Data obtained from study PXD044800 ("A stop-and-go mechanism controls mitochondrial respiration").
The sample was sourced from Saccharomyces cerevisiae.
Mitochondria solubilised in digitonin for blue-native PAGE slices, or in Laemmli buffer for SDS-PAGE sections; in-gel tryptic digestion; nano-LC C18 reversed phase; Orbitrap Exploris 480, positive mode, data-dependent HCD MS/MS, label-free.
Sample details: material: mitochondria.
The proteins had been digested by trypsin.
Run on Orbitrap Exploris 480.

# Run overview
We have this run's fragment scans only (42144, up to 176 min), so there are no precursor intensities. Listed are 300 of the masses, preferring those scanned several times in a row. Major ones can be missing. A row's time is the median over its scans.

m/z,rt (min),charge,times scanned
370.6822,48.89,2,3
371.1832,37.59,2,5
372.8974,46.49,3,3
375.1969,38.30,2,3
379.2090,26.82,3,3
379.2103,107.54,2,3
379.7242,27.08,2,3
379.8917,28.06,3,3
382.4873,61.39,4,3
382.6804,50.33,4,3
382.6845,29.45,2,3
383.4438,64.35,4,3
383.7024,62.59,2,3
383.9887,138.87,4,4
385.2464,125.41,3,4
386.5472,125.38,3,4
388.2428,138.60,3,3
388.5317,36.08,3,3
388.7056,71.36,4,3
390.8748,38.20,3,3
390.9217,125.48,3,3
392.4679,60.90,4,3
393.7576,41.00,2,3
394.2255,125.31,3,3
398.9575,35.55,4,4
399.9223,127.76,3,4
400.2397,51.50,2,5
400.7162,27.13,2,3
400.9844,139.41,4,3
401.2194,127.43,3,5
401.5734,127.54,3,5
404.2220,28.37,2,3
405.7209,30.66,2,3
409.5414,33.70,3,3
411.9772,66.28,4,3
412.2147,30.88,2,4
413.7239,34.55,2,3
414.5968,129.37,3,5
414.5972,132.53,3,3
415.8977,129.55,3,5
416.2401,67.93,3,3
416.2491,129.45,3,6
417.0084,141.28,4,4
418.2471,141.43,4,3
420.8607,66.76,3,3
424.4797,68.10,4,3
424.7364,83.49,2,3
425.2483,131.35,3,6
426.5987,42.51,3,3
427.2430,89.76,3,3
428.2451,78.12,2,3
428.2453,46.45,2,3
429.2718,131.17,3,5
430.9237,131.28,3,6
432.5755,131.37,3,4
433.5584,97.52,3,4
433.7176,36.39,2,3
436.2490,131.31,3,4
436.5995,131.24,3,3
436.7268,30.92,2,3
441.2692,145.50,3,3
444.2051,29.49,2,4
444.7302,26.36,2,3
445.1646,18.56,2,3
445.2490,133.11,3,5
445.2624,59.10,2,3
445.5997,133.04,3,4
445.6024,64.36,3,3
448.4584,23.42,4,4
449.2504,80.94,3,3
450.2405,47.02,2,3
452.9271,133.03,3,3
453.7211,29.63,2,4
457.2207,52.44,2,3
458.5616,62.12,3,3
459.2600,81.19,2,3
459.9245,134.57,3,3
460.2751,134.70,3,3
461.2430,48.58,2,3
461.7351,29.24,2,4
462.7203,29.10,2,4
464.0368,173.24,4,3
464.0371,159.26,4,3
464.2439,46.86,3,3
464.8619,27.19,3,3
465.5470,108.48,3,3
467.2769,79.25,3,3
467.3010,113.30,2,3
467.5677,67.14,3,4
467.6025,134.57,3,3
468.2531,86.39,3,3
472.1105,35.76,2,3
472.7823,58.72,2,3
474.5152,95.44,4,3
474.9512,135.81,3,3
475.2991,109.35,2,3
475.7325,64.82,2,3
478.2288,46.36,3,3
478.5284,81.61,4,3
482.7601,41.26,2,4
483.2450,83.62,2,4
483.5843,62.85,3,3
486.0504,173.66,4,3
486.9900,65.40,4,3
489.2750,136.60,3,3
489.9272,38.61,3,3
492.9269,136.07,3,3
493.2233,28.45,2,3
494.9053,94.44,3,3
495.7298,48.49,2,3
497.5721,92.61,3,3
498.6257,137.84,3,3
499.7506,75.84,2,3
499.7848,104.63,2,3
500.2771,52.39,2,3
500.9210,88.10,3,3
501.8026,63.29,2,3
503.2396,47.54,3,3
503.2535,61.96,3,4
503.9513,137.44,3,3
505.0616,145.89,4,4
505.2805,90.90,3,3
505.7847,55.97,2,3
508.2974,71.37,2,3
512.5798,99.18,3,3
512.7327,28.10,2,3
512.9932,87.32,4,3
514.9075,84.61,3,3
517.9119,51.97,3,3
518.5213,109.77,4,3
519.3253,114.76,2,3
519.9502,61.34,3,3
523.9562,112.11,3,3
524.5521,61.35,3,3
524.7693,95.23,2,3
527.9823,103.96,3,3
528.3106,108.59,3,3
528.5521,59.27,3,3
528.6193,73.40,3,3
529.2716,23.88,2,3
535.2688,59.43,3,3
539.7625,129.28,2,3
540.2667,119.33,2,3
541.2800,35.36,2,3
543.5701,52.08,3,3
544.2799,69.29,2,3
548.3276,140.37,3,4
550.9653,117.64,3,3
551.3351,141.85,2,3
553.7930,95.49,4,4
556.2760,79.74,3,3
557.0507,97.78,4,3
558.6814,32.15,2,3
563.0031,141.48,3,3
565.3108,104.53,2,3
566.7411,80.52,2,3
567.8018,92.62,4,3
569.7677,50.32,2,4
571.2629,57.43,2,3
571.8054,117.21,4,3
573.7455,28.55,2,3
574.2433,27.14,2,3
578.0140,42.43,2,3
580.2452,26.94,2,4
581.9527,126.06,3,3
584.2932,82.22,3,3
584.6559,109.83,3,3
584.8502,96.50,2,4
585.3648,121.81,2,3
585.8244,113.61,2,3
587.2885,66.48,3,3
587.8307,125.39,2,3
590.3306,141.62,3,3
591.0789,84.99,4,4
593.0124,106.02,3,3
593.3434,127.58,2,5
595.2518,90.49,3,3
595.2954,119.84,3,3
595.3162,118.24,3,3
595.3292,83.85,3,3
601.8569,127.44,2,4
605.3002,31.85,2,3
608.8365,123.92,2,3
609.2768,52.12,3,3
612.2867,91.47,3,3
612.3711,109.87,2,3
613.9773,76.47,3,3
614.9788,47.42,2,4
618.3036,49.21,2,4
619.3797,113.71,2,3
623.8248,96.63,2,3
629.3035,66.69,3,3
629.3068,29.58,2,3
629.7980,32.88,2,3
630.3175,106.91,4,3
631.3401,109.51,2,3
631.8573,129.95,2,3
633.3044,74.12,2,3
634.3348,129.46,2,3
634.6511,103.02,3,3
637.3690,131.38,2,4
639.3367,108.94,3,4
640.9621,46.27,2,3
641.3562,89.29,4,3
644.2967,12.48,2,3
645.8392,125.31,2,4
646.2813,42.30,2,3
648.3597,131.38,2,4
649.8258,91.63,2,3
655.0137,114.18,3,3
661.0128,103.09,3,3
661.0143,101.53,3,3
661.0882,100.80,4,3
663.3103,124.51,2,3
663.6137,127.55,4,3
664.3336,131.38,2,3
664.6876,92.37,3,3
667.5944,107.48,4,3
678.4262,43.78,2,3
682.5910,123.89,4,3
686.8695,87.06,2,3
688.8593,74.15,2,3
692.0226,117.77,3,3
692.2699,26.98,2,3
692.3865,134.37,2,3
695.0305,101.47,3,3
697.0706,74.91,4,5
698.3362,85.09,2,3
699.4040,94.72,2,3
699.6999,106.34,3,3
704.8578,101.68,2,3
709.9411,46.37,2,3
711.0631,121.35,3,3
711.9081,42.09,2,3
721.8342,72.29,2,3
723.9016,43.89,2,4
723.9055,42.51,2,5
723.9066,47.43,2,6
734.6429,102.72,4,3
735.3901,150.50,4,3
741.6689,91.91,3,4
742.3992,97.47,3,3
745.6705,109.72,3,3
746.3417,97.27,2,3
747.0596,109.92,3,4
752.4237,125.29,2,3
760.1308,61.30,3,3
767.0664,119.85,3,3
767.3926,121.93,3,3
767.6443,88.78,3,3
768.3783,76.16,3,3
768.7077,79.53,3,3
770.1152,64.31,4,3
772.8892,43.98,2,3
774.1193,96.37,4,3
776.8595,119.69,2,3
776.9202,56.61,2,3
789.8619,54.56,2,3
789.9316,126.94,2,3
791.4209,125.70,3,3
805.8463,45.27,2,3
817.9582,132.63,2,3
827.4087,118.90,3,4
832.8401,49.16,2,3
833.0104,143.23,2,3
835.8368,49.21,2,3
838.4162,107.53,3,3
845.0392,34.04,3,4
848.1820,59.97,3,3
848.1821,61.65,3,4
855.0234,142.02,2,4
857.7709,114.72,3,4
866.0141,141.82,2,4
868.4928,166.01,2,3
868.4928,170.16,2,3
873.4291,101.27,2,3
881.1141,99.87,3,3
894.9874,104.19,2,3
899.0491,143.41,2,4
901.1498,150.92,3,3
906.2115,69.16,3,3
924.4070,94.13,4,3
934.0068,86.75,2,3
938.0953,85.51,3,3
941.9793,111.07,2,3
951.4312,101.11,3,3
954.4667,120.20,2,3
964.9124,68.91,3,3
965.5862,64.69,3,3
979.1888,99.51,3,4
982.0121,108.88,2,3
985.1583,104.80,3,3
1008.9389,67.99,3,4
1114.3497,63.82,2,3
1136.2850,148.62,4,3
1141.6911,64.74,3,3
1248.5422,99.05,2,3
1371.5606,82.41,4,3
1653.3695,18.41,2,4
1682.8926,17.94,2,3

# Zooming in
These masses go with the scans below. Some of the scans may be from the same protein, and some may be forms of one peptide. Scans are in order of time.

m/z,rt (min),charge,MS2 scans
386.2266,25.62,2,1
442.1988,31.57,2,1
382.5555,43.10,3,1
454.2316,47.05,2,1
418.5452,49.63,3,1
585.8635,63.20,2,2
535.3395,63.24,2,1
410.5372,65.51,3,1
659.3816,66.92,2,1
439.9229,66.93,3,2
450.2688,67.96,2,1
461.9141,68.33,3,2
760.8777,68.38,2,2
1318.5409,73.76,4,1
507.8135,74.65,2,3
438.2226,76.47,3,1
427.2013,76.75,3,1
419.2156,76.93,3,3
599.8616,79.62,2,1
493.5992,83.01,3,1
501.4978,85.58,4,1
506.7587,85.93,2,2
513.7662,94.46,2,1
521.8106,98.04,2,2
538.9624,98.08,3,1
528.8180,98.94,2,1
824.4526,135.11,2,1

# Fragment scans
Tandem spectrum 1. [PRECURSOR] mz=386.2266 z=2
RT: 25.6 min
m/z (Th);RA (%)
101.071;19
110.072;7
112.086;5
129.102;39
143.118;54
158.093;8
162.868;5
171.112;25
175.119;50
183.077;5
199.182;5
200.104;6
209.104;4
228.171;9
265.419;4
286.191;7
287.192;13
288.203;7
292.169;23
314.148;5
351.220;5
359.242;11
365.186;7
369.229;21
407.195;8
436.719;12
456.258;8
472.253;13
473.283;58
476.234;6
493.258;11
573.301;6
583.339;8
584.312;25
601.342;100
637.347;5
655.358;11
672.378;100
Best candidate: VAQNAIR
Certainty: 99%
Runners-up: n/a
Labelled peaks:
ion	m/z
y5	601.342
y6	672.378
y4	473.283
a2	143.118
y1	175.119
b2	171.112
y5-NH3	584.312
imm(Q)	101.071
y3	359.242
y6-NH3	655.358
y1-NH3	158.093
y4-NH3	456.258
y2	288.203
int. AQ	200.104
imm(R-NH3)	112.086
int. AQN	314.148

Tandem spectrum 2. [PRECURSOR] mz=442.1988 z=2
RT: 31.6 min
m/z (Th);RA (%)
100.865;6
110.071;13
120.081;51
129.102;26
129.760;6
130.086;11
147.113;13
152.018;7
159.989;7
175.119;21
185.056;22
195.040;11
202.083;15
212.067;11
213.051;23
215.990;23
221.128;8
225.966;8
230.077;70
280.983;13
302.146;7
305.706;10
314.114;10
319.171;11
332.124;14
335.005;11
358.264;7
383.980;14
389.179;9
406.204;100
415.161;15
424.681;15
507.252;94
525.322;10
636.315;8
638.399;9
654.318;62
Best candidate: DNFTSGSR
Certainty: 99%
Runners-up: n/a
Labelled peaks:
ion	m/z
y4	406.204
y5	507.252
b2	230.077
y6	654.318
imm(F)	120.081
b2-NH3	213.051
y1	175.119
a2	202.083
y3	319.171
b2-H2O	212.067
y4-NH3	389.179
y6-H2O	636.315
y3-NH3	302.146

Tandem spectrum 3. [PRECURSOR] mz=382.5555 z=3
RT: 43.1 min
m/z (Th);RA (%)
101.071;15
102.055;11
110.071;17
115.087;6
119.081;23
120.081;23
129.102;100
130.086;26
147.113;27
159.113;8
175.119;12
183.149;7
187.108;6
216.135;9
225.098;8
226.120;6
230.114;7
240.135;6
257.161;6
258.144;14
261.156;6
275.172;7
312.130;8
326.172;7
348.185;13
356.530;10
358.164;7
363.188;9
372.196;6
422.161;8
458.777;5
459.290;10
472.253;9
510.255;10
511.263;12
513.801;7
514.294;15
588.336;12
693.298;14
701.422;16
Best candidate: TQSKLEALQK
Certainty: 99%
Runners-up: n/a
Labelled peaks:
ion	m/z
y1-H2O	129.102
y1	147.113
y1-NH3	130.086
y6	701.422
imm(Q)	101.071
y9-NH3^2	514.294
y2-NH3	258.144
y5	588.336
imm(E)	102.055
y4	459.290
y9-H2O^2	513.801
y2	275.172
b2	230.114
y2-H2O	257.161
y8^2	458.777

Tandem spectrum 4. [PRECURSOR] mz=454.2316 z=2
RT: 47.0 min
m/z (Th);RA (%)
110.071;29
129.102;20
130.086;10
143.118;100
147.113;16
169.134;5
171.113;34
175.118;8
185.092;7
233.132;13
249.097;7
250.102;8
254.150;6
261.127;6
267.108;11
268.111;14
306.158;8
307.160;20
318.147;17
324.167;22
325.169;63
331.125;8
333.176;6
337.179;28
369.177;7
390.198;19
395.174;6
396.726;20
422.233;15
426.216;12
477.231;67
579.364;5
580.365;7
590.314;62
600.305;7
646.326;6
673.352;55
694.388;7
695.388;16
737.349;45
Best candidate: GLM(ox)ISGGEK
Certainty: 99%
Runners-up: n/a
Labelled peaks:
ion	m/z
a2	143.118
y5	477.231
y6	590.314
y7-CH4SO	673.352
y7	737.349
b2	171.113
y7-CH4SO^2	337.179
y1-H2O	129.102
y4	390.198
b3	318.147
y1	147.113
p-CH4SO^2	422.233
int. LM(ox)-CO	233.132
y1-NH3	130.086
int. SGGE	331.125
y7^2	369.177
b3-CH4SO	254.150
int. LM(ox)	261.127
y3	333.176

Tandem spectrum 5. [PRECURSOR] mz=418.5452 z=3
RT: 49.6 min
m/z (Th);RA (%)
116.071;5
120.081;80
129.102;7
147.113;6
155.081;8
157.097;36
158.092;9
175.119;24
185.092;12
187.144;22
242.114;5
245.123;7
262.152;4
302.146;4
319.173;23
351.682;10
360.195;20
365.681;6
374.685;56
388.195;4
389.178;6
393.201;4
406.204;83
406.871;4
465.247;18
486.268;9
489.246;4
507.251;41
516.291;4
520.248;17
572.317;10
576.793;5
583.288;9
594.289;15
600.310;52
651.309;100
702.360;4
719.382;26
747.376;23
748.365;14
Relative to scan 2, this peptide measures about 370.23 Da heavier. The peaks in common include that scan's y1, y3, y4 and y5. Moved by the same mass: that scan's b2 to 600.310 (b5 here).
Best candidate: TIRDNFTSGSR
Certainty: 99%
Runners-up: n/a
Labelled peaks:
ion	m/z
y4	406.204
imm(F)	120.081
b5	600.310
y5	507.251
a6	719.382
y1	175.119
y3	319.173
b6	747.376
a2	187.144
y9^2	520.248
a5	572.317
y1-NH3	158.092
b5-NH3	583.288
b4	486.268
y2-NH3	245.123
y4-NH3	389.178
b6-NH3^2	365.681
y10^2	576.793
y3-NH3	302.146
y2	262.152
y5-H2O	489.246
y4-H2O	388.195

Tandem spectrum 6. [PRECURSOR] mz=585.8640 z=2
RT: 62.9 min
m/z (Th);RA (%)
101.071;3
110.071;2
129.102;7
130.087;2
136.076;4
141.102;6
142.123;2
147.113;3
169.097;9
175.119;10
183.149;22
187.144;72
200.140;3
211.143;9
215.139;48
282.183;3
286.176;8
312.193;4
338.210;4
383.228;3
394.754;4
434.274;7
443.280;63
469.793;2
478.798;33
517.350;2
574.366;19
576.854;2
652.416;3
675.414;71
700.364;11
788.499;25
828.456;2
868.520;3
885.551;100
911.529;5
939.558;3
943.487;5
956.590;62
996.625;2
Best candidate: TIAPITGTIKR
Certainty: 99%
Runners-up: n/a
Labelled peaks:
ion	m/z
y8	885.551
a2	187.144
y6	675.414
y8^2	443.280
y9	956.590
b2	215.139
y9^2	478.798
y7	788.499
int. PI-CO	183.149
y5	574.366
y1	175.119
int. AP	169.097
int. PI	211.143
b3	286.176
y8-H2O^2	434.274
int. AP-CO	141.102
y7^2	394.754
int. PIT	312.193
y6^2	338.210
b9	868.520
b4	383.228
int. IAP	282.183
y9-NH3	939.558
p-H2O^2	576.854
y4	517.350
y9-H2O^2	469.793

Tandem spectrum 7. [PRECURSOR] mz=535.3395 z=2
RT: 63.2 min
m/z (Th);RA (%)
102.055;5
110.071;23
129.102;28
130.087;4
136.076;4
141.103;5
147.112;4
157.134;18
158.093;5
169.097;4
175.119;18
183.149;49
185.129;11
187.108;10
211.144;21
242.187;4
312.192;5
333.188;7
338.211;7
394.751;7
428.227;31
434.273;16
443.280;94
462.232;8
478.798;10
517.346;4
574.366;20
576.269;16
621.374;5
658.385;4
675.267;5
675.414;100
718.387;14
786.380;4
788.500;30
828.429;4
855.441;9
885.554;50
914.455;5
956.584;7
Relative to scan 6, the neutral mass is about 101.05 Da lighter. The peaks in common include scan 6's y6, y6^2, y7, y7^2, y8, y8^2, y9 and y9^2. Shifted by that mass: that scan's b3 to 185.129 (b2 here).
Best candidate: IAPITGTIKR
Certainty: 99%
Runners-up: n/a
Labelled peaks:
ion	m/z
y6	675.414
y8^2	443.280
y8	885.554
int. PI-CO	183.149
y7	788.500
int. PI	211.144
y5	574.366
a2	157.134
y1	175.119
y8-H2O^2	434.273
b2	185.129
y9^2	478.798
y6^2	338.211
y9	956.584
y7^2	394.751
y1-NH3	158.093
int. PIT	312.192
int. AP-CO	141.103
int. IK	242.187
int. AP	169.097
y6-NH3	658.385
y4	517.346

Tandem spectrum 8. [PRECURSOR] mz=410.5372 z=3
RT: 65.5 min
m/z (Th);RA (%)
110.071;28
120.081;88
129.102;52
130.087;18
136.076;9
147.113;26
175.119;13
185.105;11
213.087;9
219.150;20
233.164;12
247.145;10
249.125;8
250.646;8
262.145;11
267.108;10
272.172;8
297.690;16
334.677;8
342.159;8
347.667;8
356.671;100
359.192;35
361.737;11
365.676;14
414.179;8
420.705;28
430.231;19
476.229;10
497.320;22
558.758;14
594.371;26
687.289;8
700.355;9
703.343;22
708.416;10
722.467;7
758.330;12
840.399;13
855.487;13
Best candidate: LFEHC(cam)IAPDK
Certainty: 99%
Runners-up: n/a
Labelled peaks:
ion	m/z
imm(F)	120.081
y1-H2O	129.102
y3	359.192
y7^2	420.705
imm(H)	110.071
y1	147.113
y6	703.343
y4	430.231
y1-NH3	130.087
y9^2	558.758
y7	840.399
a2	233.164
y2	262.145
int. EH	267.108
y8-H2O^2	476.229
int. PD	213.087
b5	687.289
int. FEH	414.179
y3-NH3	342.159

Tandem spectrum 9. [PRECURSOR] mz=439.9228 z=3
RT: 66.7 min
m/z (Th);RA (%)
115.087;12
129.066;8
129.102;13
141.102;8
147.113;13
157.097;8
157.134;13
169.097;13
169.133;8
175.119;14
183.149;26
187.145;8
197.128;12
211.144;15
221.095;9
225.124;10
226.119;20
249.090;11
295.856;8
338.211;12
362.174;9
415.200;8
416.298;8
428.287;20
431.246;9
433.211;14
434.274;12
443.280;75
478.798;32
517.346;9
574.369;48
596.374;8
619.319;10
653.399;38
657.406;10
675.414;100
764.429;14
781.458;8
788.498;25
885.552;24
Relative to scan 6, this peptide measures about 147.03 Da heavier. Shared peaks include scan 6's y4, y5, y6, y6^2, y7, y8, y8^2 and y9^2. Shifted by that mass: scan 6's b2 to 362.174 (b3 here), b3 to 433.211 (b4 here).
Best candidate: M(ox)TIAPITGTIKR
Certainty: 99%
Runners-up: n/a
Labelled peaks:
ion	m/z
y6	675.414
y8^2	443.280
y5	574.369
y9^2	478.798
int. PI-CO	183.149
y7	788.498
y8	885.552
int. PI	211.144
b4	433.211
y1	175.119
int. AP	169.097
y8-H2O^2	434.274
y6^2	338.211
b2	249.090
y6-H2O	657.406
a2	221.095
y4	517.346
b3	362.174
int. AP-CO	141.102
b4-H2O	415.200
y3	416.298

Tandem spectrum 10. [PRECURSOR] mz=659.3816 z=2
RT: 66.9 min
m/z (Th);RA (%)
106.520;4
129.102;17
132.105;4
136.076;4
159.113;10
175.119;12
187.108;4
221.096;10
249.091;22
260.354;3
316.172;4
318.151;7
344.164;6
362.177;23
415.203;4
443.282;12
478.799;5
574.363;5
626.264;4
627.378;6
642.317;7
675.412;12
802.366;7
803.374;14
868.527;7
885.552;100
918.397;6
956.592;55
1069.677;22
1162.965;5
Same neutral mass as scan 9, at another charge and at about the same time. The peaks in common include that scan's b2, b3, y1, y5, y6, y8, y8^2 and y9^2.
Best candidate: M(ox)TIAPITGTIKR
Certainty: 99%
Runners-up: n/a
Labelled peaks:
ion	m/z
y8	885.552
y9	956.592
b3	362.177
y10	1069.677
b2	249.091
y6	675.412
y8^2	443.282
y1	175.119
a2	221.096
y8-NH3	868.527
b3-H2O	344.164
y9^2	478.799
y5	574.363
b4-H2O	415.203

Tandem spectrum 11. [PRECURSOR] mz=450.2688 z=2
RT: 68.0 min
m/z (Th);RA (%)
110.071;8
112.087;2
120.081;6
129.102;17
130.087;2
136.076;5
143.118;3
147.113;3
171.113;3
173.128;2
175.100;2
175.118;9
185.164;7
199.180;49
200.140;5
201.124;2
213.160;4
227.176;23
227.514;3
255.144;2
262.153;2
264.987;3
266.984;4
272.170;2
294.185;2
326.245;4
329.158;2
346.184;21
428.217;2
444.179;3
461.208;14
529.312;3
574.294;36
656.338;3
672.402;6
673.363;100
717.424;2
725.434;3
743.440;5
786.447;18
Best candidate: IIVLDNGR
Certainty: 99%
Runners-up: n/a
Labelled peaks:
ion	m/z
y6	673.363
a2	199.180
y5	574.294
b2	227.176
y3	346.184
y7	786.447
y4	461.208
y1	175.118
int. IV-CO	185.164
int. IV	213.160
b3	326.245
y6-NH3	656.338
y4-NH3	444.179
y3-NH3	329.158
imm(R-NH3)	112.087

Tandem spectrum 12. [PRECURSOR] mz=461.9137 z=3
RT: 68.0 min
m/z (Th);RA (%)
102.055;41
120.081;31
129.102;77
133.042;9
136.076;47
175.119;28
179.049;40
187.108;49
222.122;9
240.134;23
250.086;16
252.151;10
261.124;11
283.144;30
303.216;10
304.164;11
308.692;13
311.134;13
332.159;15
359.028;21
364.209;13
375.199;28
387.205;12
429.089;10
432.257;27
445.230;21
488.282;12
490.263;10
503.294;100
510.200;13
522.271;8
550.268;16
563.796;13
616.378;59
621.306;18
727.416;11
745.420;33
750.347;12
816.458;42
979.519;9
Best candidate: EKFYAELAERK
Certainty: 99%
Runners-up: n/a
Labelled peaks:
ion	m/z
y4	503.294
y1-H2O	129.102
y5	616.378
imm(Y)	136.076
y7	816.458
a1	102.055
y6	745.420
imm(F)	120.081
y3	432.257
b2-H2O	240.134
b5-H2O	621.306
b4-H2O	550.268
y9^2	563.796
y5^2	308.692
y6-H2O^2	364.209
b3-H2O	387.205
b6-H2O	750.347
y6-H2O	727.416
y2	303.216
y8^2	490.263
y4^2	252.151
y8	979.519

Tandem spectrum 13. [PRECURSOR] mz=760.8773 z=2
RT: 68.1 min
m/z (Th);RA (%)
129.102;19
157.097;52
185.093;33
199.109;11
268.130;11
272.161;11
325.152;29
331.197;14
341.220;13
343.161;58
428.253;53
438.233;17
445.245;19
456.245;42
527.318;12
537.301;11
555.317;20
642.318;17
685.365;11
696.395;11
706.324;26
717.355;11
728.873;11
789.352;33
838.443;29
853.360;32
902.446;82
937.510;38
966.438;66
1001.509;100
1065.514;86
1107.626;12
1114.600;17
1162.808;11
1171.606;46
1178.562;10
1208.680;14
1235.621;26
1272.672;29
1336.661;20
Best candidate: SPTGIVLM(ox)NM(ox)GGPSK
Certainty: 99%
Runners-up: n/a
Labelled peaks:
ion	m/z
y10-CH4SO	1001.509
y10	1065.514
y9-CH4SO	902.446
y9	966.438
b4	343.161
a5	428.253
a2	157.097
b5	456.245
b2	185.093
y8	853.360
b4-H2O	325.152
y13-CH4SO	1272.672
y7	706.324
y12	1235.621
y13	1336.661
b6	555.317
y1-H2O	129.102
y5	445.245
y7-CH4SO	642.318
b5-H2O	438.233
y11-CH4SO	1114.600
y3	331.197
a6	527.318
y14^2	717.355
b6-H2O	537.301
int. PT	199.109
y14-CH4SO^2	685.365
b3-H2O	268.130
int. TGI	272.161

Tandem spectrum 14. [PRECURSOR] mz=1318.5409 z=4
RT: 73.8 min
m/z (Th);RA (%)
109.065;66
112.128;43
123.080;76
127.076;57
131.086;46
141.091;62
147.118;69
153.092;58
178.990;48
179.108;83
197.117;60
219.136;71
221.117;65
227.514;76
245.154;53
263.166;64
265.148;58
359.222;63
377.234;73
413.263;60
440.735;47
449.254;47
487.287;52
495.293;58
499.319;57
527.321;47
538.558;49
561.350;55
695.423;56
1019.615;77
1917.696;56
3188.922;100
Best candidate: none found

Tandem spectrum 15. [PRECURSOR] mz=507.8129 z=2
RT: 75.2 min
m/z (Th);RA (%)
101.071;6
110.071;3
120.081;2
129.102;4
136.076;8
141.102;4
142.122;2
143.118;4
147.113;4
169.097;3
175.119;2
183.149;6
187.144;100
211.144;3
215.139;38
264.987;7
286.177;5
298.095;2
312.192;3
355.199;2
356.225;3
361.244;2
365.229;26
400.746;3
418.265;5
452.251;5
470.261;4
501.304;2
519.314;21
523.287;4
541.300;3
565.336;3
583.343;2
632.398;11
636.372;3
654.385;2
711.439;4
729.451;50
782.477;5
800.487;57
Relative to scan 6, the neutral mass is about 156.10 Da lighter. The peaks in common include scan 6's b2 and b3. Shifted by that mass: scan 6's y4 to 361.244 (y3 here), y5 to 418.265 (y4 here), y6 to 519.314 (y5 here), y7 to 632.398 (y6 here), y8 to 729.451 (y7 here).
Best candidate: TIAPITGTIK
Certainty: 99%
Runners-up: n/a
Labelled peaks:
ion	m/z
a2	187.144
y8	800.487
y7	729.451
b2	215.139
y7^2	365.229
y5	519.314
y6	632.398
int. PI-CO	183.149
y4	418.265
y8-H2O	782.477
b3	286.177
int. PITGT	470.261
y1-H2O	129.102
y1	147.113
int. AP-CO	141.102
y7-H2O	711.439
int. PI	211.144
int. AP	169.097
b7-H2O	636.372
int. PIT	312.192
y7-H2O^2	356.225
y8^2	400.746
b7	654.385
int. PITGTI	583.343
y5-H2O	501.304
y3	361.244

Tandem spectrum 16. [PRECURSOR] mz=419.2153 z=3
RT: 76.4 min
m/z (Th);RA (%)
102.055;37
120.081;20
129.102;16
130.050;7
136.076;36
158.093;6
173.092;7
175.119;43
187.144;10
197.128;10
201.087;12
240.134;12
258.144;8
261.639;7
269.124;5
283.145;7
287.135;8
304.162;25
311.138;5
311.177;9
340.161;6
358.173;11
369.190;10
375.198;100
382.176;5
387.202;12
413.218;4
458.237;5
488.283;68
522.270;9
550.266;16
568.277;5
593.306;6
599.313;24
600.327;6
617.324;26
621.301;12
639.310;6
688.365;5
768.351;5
Relative to scan 12, this peptide measures about 128.10 Da lighter. Moved by the same mass: scan 12's y2 to 175.119 (y1 here), y3 to 304.162 (y2 here), y4 to 375.198 (y3 here), y5 to 488.283 (y4 here), y6 to 617.324 (y5 here).
Best candidate: EKFYAELAER
Certainty: 99%
Runners-up: n/a
Labelled peaks:
ion	m/z
y3	375.198
y4	488.283
y1	175.119
a1	102.055
imm(Y)	136.076
y5	617.324
y2	304.162
y5-H2O	599.313
imm(F)	120.081
b4-H2O	550.266
b2-H2O	240.134
int. AE	201.087
b5-H2O	621.301
b3-H2O	387.202
y3-NH3	358.173
y2-NH3	287.135
b2	258.144
int. FY-CO	283.145
int. AE-CO	173.092
y1-NH3	158.093
b5	639.310
y6	688.365
int. FY	311.138
b4	568.277
int. FYA	382.176
b6	768.351

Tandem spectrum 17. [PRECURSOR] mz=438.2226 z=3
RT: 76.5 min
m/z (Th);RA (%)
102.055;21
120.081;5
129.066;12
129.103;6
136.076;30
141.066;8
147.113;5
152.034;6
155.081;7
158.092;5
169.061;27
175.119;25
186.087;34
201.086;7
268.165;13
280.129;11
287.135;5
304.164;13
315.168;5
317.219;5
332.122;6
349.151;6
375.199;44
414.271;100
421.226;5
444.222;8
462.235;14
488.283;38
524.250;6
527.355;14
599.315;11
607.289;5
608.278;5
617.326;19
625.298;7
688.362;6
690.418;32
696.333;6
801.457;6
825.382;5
Best candidate: EK(cam)FYAELAER
Certainty: 40%
Runners-up: (cam)-EKFYAELAER (confidence 25%); E(cam)KFYAELAER (confidence 10%); another sequence or form (confidence 25%)
These differ only in where the modification sits.
Labelled peaks (top candidate):
ion	m/z
y3	375.199
y4	488.283
imm(Y)	136.076
y1	175.119
a1	102.055
y5	617.326
b3	462.235
y2	304.164
y5-H2O	599.315
b3-H2O	444.222
int. AE	201.086
b4	625.298
y6	688.362
b5	696.333
y1-NH3	158.092
imm(F)	120.081
b2	315.168
b4-NH3	608.278
b6	825.382
b4-H2O	607.289
y2-NH3	287.135

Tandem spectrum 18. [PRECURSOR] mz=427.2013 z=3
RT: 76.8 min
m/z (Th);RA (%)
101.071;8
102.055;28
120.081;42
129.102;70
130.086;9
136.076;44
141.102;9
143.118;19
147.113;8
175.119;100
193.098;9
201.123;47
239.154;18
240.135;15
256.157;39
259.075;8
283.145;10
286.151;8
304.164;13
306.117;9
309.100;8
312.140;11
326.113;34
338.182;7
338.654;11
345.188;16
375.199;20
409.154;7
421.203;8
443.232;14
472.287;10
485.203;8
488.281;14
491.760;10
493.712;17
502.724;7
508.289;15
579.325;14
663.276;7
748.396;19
Best candidate: EKFYAELAER and an aluminium ion in place of three protons (+23.958 Da), position not fixed by the fragments
Certainty: 40%
Runners-up: another sequence or form (confidence 60%)
Labelled peaks:
ion	m/z
y1	175.119
imm(Y)	136.076
imm(F)	120.081
a1	102.055
y3	375.199
b2-H2O	240.135
y4	488.281
y2	304.164
y5-H2O^2	312.140
p-H2O^3	421.203
y2-H2O	286.151
y8-H2O^2	502.724

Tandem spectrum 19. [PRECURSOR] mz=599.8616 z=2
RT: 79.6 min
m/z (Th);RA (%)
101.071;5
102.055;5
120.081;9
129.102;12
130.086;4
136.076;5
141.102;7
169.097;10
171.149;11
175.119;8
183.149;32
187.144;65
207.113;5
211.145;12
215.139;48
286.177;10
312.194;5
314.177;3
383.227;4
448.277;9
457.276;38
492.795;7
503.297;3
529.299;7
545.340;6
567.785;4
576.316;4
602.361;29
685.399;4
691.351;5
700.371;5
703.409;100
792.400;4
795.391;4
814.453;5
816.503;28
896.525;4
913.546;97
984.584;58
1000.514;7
Compared with scan 6, the neutral mass is about 28.00 Da heavier. The peaks in common include scan 6's b2, b3, b4 and y1. Moved by the same mass, divided by the ion's charge: that scan's y4 to 545.340, y5 to 602.361, y6 to 703.409, y8 to 913.546, y8^2 to 457.276.
Best candidate: TIAPITGTIK(fo)R
Certainty: 80%
Runners-up: TIAPITGT(fo)IKR (confidence 5%)
These differ only in where the modification sits.
Labelled peaks (top candidate):
ion	m/z
y6	703.409
y8	913.546
a2	187.144
y9	984.584
b2	215.139
y8^2	457.276
int. PI-CO	183.149
y5	602.361
int. PI	211.145
int. AP	169.097
b3	286.177
y1	175.119
y9^2	492.795
int. AP-CO	141.102
y4	545.340
int. PIT	312.194
b4	383.227
y6-H2O	685.399
y8-NH3	896.525

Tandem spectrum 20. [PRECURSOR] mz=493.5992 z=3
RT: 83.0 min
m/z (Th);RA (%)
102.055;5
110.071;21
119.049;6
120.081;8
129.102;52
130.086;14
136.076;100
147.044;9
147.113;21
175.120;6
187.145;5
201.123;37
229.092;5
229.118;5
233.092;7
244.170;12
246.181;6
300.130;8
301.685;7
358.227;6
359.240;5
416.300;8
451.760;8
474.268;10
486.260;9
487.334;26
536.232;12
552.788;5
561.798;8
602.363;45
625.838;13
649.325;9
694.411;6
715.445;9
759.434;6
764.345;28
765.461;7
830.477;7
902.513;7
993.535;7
Best candidate: DIKEYDIDALRK
Certainty: 99%
Runners-up: n/a
Labelled peaks:
ion	m/z
imm(Y)	136.076
y1-H2O	129.102
y5	602.363
a2	201.123
b6	764.345
y4	487.334
y1	147.113
y1-NH3	130.086
y10^2	625.838
y4^2	244.170
int. KEYD	536.232
b5	649.325
y6	715.445
b4	486.260
y9^2	561.798
y3	416.300
y7	830.477
y8	993.535
y5^2	301.685
y6^2	358.227
b2	229.118
y9-H2O^2	552.788
imm(E)	102.055

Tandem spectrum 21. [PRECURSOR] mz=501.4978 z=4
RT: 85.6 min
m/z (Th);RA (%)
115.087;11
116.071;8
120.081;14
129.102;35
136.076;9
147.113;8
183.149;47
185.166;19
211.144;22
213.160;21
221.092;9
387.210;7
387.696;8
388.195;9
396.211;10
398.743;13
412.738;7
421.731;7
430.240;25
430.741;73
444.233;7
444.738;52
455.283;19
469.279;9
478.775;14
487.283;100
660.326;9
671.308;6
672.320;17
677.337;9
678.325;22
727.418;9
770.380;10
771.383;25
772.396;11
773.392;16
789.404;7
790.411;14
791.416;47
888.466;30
Best candidate: unassigned

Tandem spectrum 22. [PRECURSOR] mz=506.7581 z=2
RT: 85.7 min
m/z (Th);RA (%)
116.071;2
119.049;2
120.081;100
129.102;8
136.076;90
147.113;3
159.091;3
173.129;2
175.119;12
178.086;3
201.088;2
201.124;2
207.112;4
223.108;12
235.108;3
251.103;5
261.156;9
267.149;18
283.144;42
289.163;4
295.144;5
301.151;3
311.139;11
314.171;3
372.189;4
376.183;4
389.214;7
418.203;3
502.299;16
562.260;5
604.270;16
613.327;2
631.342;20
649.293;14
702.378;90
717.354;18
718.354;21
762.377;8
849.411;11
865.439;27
Best candidate: FYAELAE(me)R
Certainty: 90%
Runners-up: n/a
Labelled peaks:
ion	m/z
imm(F)	120.081
imm(Y)	136.076
y6	702.378
a2	283.144
y7	865.439
y5	631.342
y4	502.299
y1	175.119
b2	311.139
y3	389.214
int. YA-CO	207.112
y3-NH3	372.189
int. AEL	314.171
y2-NH3	301.151
int. YA	235.108
y5-H2O	613.327
int. AE	201.088

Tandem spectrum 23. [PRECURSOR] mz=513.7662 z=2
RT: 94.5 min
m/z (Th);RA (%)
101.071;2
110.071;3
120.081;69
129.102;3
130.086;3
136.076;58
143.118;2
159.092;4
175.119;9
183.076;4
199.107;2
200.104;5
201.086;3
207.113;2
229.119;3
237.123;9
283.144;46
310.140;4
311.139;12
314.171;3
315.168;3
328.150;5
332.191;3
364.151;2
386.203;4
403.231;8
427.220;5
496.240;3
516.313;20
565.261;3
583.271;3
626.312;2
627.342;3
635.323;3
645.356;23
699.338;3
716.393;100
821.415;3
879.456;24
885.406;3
Compared with scan 22, the neutral mass is about 14.02 Da heavier. The peaks in common include scan 22's b2. Moved by the same mass: that scan's y3 to 403.231, y4 to 516.313, y5 to 645.356, y6 to 716.393, y7 to 879.456.
Best candidate: FYAELAE(me)R(me)
Certainty: 90%
Runners-up: n/a
Labelled peaks:
ion	m/z
y6	716.393
imm(F)	120.081
imm(Y)	136.076
a2	283.144
y7	879.456
y5	645.356
y4	516.313
b2	311.139
y3	403.231
y3-NH3	386.203
int. AE-H2O	183.076
y2-NH3	315.168
int. AE	201.086
y5-H2O	627.342
y2	332.191
int. AEL	314.171
int. YAE	364.151

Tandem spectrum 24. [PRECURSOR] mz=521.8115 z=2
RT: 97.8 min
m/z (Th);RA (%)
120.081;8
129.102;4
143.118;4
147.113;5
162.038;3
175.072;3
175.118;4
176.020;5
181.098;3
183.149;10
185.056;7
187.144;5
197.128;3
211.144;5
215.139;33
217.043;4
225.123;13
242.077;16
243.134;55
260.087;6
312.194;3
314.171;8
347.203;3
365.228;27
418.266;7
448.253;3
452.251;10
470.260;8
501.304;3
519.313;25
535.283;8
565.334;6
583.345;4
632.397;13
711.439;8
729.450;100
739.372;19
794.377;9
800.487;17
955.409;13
Against scan 15, the neutral mass is about 28.00 Da heavier. Recurring here: that scan's y1, y4, y5, y6, y7, y7^2 and y8. Shifted by that mass: scan 15's b2 to 243.134, b3 to 314.171.
Best candidate: (fo)-TIAPITGTIK
Certainty: 80%
Runners-up: T(fo)IAPITGTIK (confidence 5%); another sequence or form (confidence 15%)
These differ only in where the modification sits.
Labelled peaks (top candidate):
ion	m/z
y7	729.450
b2	243.134
a2	215.139
y7^2	365.228
y5	519.313
y8	800.487
y6	632.397
b2-H2O	225.123
int. PI-CO	183.149
int. PITGT	470.260
y7-H2O	711.439
b3	314.171
y4	418.266
int. PI	211.144
y1	147.113
y1-H2O	129.102
int. PITGTI	583.345
y5-H2O	501.304
int. PIT	312.194

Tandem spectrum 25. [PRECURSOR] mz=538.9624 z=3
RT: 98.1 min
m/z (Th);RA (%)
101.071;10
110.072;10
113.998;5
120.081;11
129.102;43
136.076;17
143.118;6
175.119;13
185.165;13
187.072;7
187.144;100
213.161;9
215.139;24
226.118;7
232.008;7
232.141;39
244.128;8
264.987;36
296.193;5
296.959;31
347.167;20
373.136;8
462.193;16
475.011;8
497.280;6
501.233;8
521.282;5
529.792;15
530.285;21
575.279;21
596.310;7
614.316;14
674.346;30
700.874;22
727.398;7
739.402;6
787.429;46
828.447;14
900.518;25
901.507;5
Best candidate: TIADADKIIVLDN(deam)GR
Certainty: 99%
Runners-up: n/a
Labelled peaks:
ion	m/z
a2	187.144
y7	787.429
y2	232.141
y6	674.346
y8	900.518
b2	215.139
y13^2	700.874
y5	575.279
y3	347.167
y4	462.193
b8	828.447
y1	175.119
int. IV-CO	185.165
int. IV	213.161
int. DK	244.128
int. ADAD	373.136
int. AD	187.072

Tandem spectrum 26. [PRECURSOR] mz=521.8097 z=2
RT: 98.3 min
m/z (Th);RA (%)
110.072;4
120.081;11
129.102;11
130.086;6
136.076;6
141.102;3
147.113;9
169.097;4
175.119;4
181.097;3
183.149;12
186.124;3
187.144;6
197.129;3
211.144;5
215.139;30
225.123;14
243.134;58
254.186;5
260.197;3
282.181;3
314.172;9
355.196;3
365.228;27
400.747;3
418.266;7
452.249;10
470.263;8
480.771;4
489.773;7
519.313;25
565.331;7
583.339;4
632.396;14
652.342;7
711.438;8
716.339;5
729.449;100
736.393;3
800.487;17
Against scan 15, the neutral mass is about 27.99 Da heavier. Shared peaks include that scan's y1, y4, y5, y6, y7, y7^2, y8 and y8^2. Moved by the same mass: scan 15's b2 to 243.134, b3 to 314.172.
Best candidate: (fo)-TIAPITGTIK
Certainty: 70%
Runners-up: T(fo)IAPITGTIK (confidence 10%); another sequence or form (confidence 20%)
These differ only in where the modification sits.
Labelled peaks (top candidate):
ion	m/z
y7	729.449
b2	243.134
a2	215.139
y7^2	365.228
y5	519.313
y8	800.487
y6	632.396
b2-H2O	225.123
int. PI-CO	183.149
y1-H2O	129.102
y1	147.113
b3	314.172
y7-H2O	711.438
int. PITGT	470.263
y4	418.266
y1-NH3	130.086
int. PI	211.144
int. AP	169.097
int. AP-CO	141.102
y2	260.197
y8^2	400.747
int. IAP	282.181

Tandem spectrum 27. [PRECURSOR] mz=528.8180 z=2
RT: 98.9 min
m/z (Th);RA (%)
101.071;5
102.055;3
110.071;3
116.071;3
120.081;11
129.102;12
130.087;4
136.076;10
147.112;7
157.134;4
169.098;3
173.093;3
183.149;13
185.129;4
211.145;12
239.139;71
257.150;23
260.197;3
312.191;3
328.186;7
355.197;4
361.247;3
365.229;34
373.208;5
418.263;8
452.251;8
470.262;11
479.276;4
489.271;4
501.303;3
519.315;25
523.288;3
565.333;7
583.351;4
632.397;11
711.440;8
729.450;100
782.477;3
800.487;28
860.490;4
Compared with scan 15, this peptide measures about 42.01 Da heavier. Recurring here: that scan's y1, y3, y4, y5, y6, y7, y7^2 and y8. Shifted by that mass: that scan's b2 to 257.150, b3 to 328.186.
Best candidate: (ac)-TIAPITGTIK
Certainty: 99%
Runners-up: n/a
Labelled peaks:
ion	m/z
y7	729.450
b2-H2O	239.139
y7^2	365.229
y8	800.487
y5	519.315
b2	257.150
int. PI-CO	183.149
y1-H2O	129.102
int. PI	211.145
y6	632.397
int. PITGT	470.262
y7-H2O	711.440
y4	418.263
b3	328.186
y1	147.112
int. ITGT	373.208
int. IA-CO	157.134
y1-NH3	130.087
int. IA	185.129
y3	361.247
y8-H2O	782.477
y5-H2O	501.303
a1	116.071
int. AP	169.098
y2	260.197
int. PIT	312.191

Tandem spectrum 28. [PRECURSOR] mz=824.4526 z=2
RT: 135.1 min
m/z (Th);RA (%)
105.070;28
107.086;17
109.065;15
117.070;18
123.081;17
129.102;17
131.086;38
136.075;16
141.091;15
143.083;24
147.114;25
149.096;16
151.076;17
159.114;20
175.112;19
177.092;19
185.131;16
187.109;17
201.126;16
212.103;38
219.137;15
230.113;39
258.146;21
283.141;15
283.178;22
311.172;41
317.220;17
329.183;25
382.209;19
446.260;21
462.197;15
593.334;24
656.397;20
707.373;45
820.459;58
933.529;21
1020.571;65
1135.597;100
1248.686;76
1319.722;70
Best candidate: AASVALDSLINFEAVK
Certainty: 99%
Runners-up: n/a
Labelled peaks:
ion	m/z
y10	1135.597
y11	1248.686
y12	1319.722
y9	1020.571
y7	820.459
y6	707.373
b4-H2O	311.172
b3	230.113
b3-H2O	212.103
b4	329.183
y1	147.114
b2	143.083
y5	593.334
y8	933.529
y4	446.260
int. ASV	258.146
int. SV-CO	159.114
b5-H2O	382.209
int. SV	187.109
y3	317.220
y1-H2O	129.102
int. SL	201.126
int. NFEA	462.197

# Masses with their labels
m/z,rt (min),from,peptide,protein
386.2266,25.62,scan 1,VAQNAIR,ATM1
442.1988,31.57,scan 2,DNFTSGSR,ATM1
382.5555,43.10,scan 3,TQSKLEALQK,IFA38 (or a close relative)
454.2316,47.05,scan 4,GLM(ox)ISGGEK,ATM1
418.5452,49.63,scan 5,TIRDNFTSGSR,ATM1
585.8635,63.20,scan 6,TIAPITGTIKR,COX9
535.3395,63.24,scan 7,IAPITGTIKR,COX9
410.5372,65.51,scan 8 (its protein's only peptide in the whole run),LFEHC(cam)IAPDK,SOM1 (rests on one peptide)
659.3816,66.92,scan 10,M(ox)TIAPITGTIKR,COX9
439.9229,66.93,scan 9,M(ox)TIAPITGTIKR,COX9
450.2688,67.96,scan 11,IIVLDNGR,ATM1
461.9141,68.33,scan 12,EKFYAELAERK,COX9
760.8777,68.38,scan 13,SPTGIVLM(ox)NM(ox)GGPSK,HEM15
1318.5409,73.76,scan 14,unlabelled,-
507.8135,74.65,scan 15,TIAPITGTIK,COX9
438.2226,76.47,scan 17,EK(cam)FYAELAER (only a guess),"COX9, if the peptide is right"
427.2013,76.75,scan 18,"EKFYAELAER plus an aluminium ion in place of three protons (+23.958 Da), site not determined (only a guess)","COX9, if the peptide is right"
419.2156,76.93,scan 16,EKFYAELAER,COX9
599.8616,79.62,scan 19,TIAPITGTIK(fo)R (site uncertain),COX9
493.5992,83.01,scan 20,DIKEYDIDALRK,ATM1
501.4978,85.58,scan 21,unlabelled,-
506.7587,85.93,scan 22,FYAELAE(me)R,COX9
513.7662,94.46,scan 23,FYAELAE(me)R(me),COX9
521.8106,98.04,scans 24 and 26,(fo)-TIAPITGTIK (site uncertain),COX9
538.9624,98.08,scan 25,TIADADKIIVLDN(deam)GR,ATM1
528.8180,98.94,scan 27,(ac)-TIAPITGTIK,COX9
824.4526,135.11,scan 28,AASVALDSLINFEAVK,ATM1

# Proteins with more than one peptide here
- Scans 1, 2, 4, 5, 11, 20, 25 and 28: 8 peptides of Iron-sulfur clusters transporter ATM1, mitochondrial (ATM1, P40416). These scans cover residues 182-188, 294-309, 499-510, 570-578, 614-624 and 635-649 of its 690 residues.
- Scans 6, 7, 9, 10, 12, 15, 16, 19, 22, 23, 24, 26 and 27: 7 peptides of Cytochrome c oxidase subunit 9, mitochondrial (COX9, P07255). These scans cover residues 1-12 and 45-55 of its 59 residues. Scans 17 and 18 may belong here too.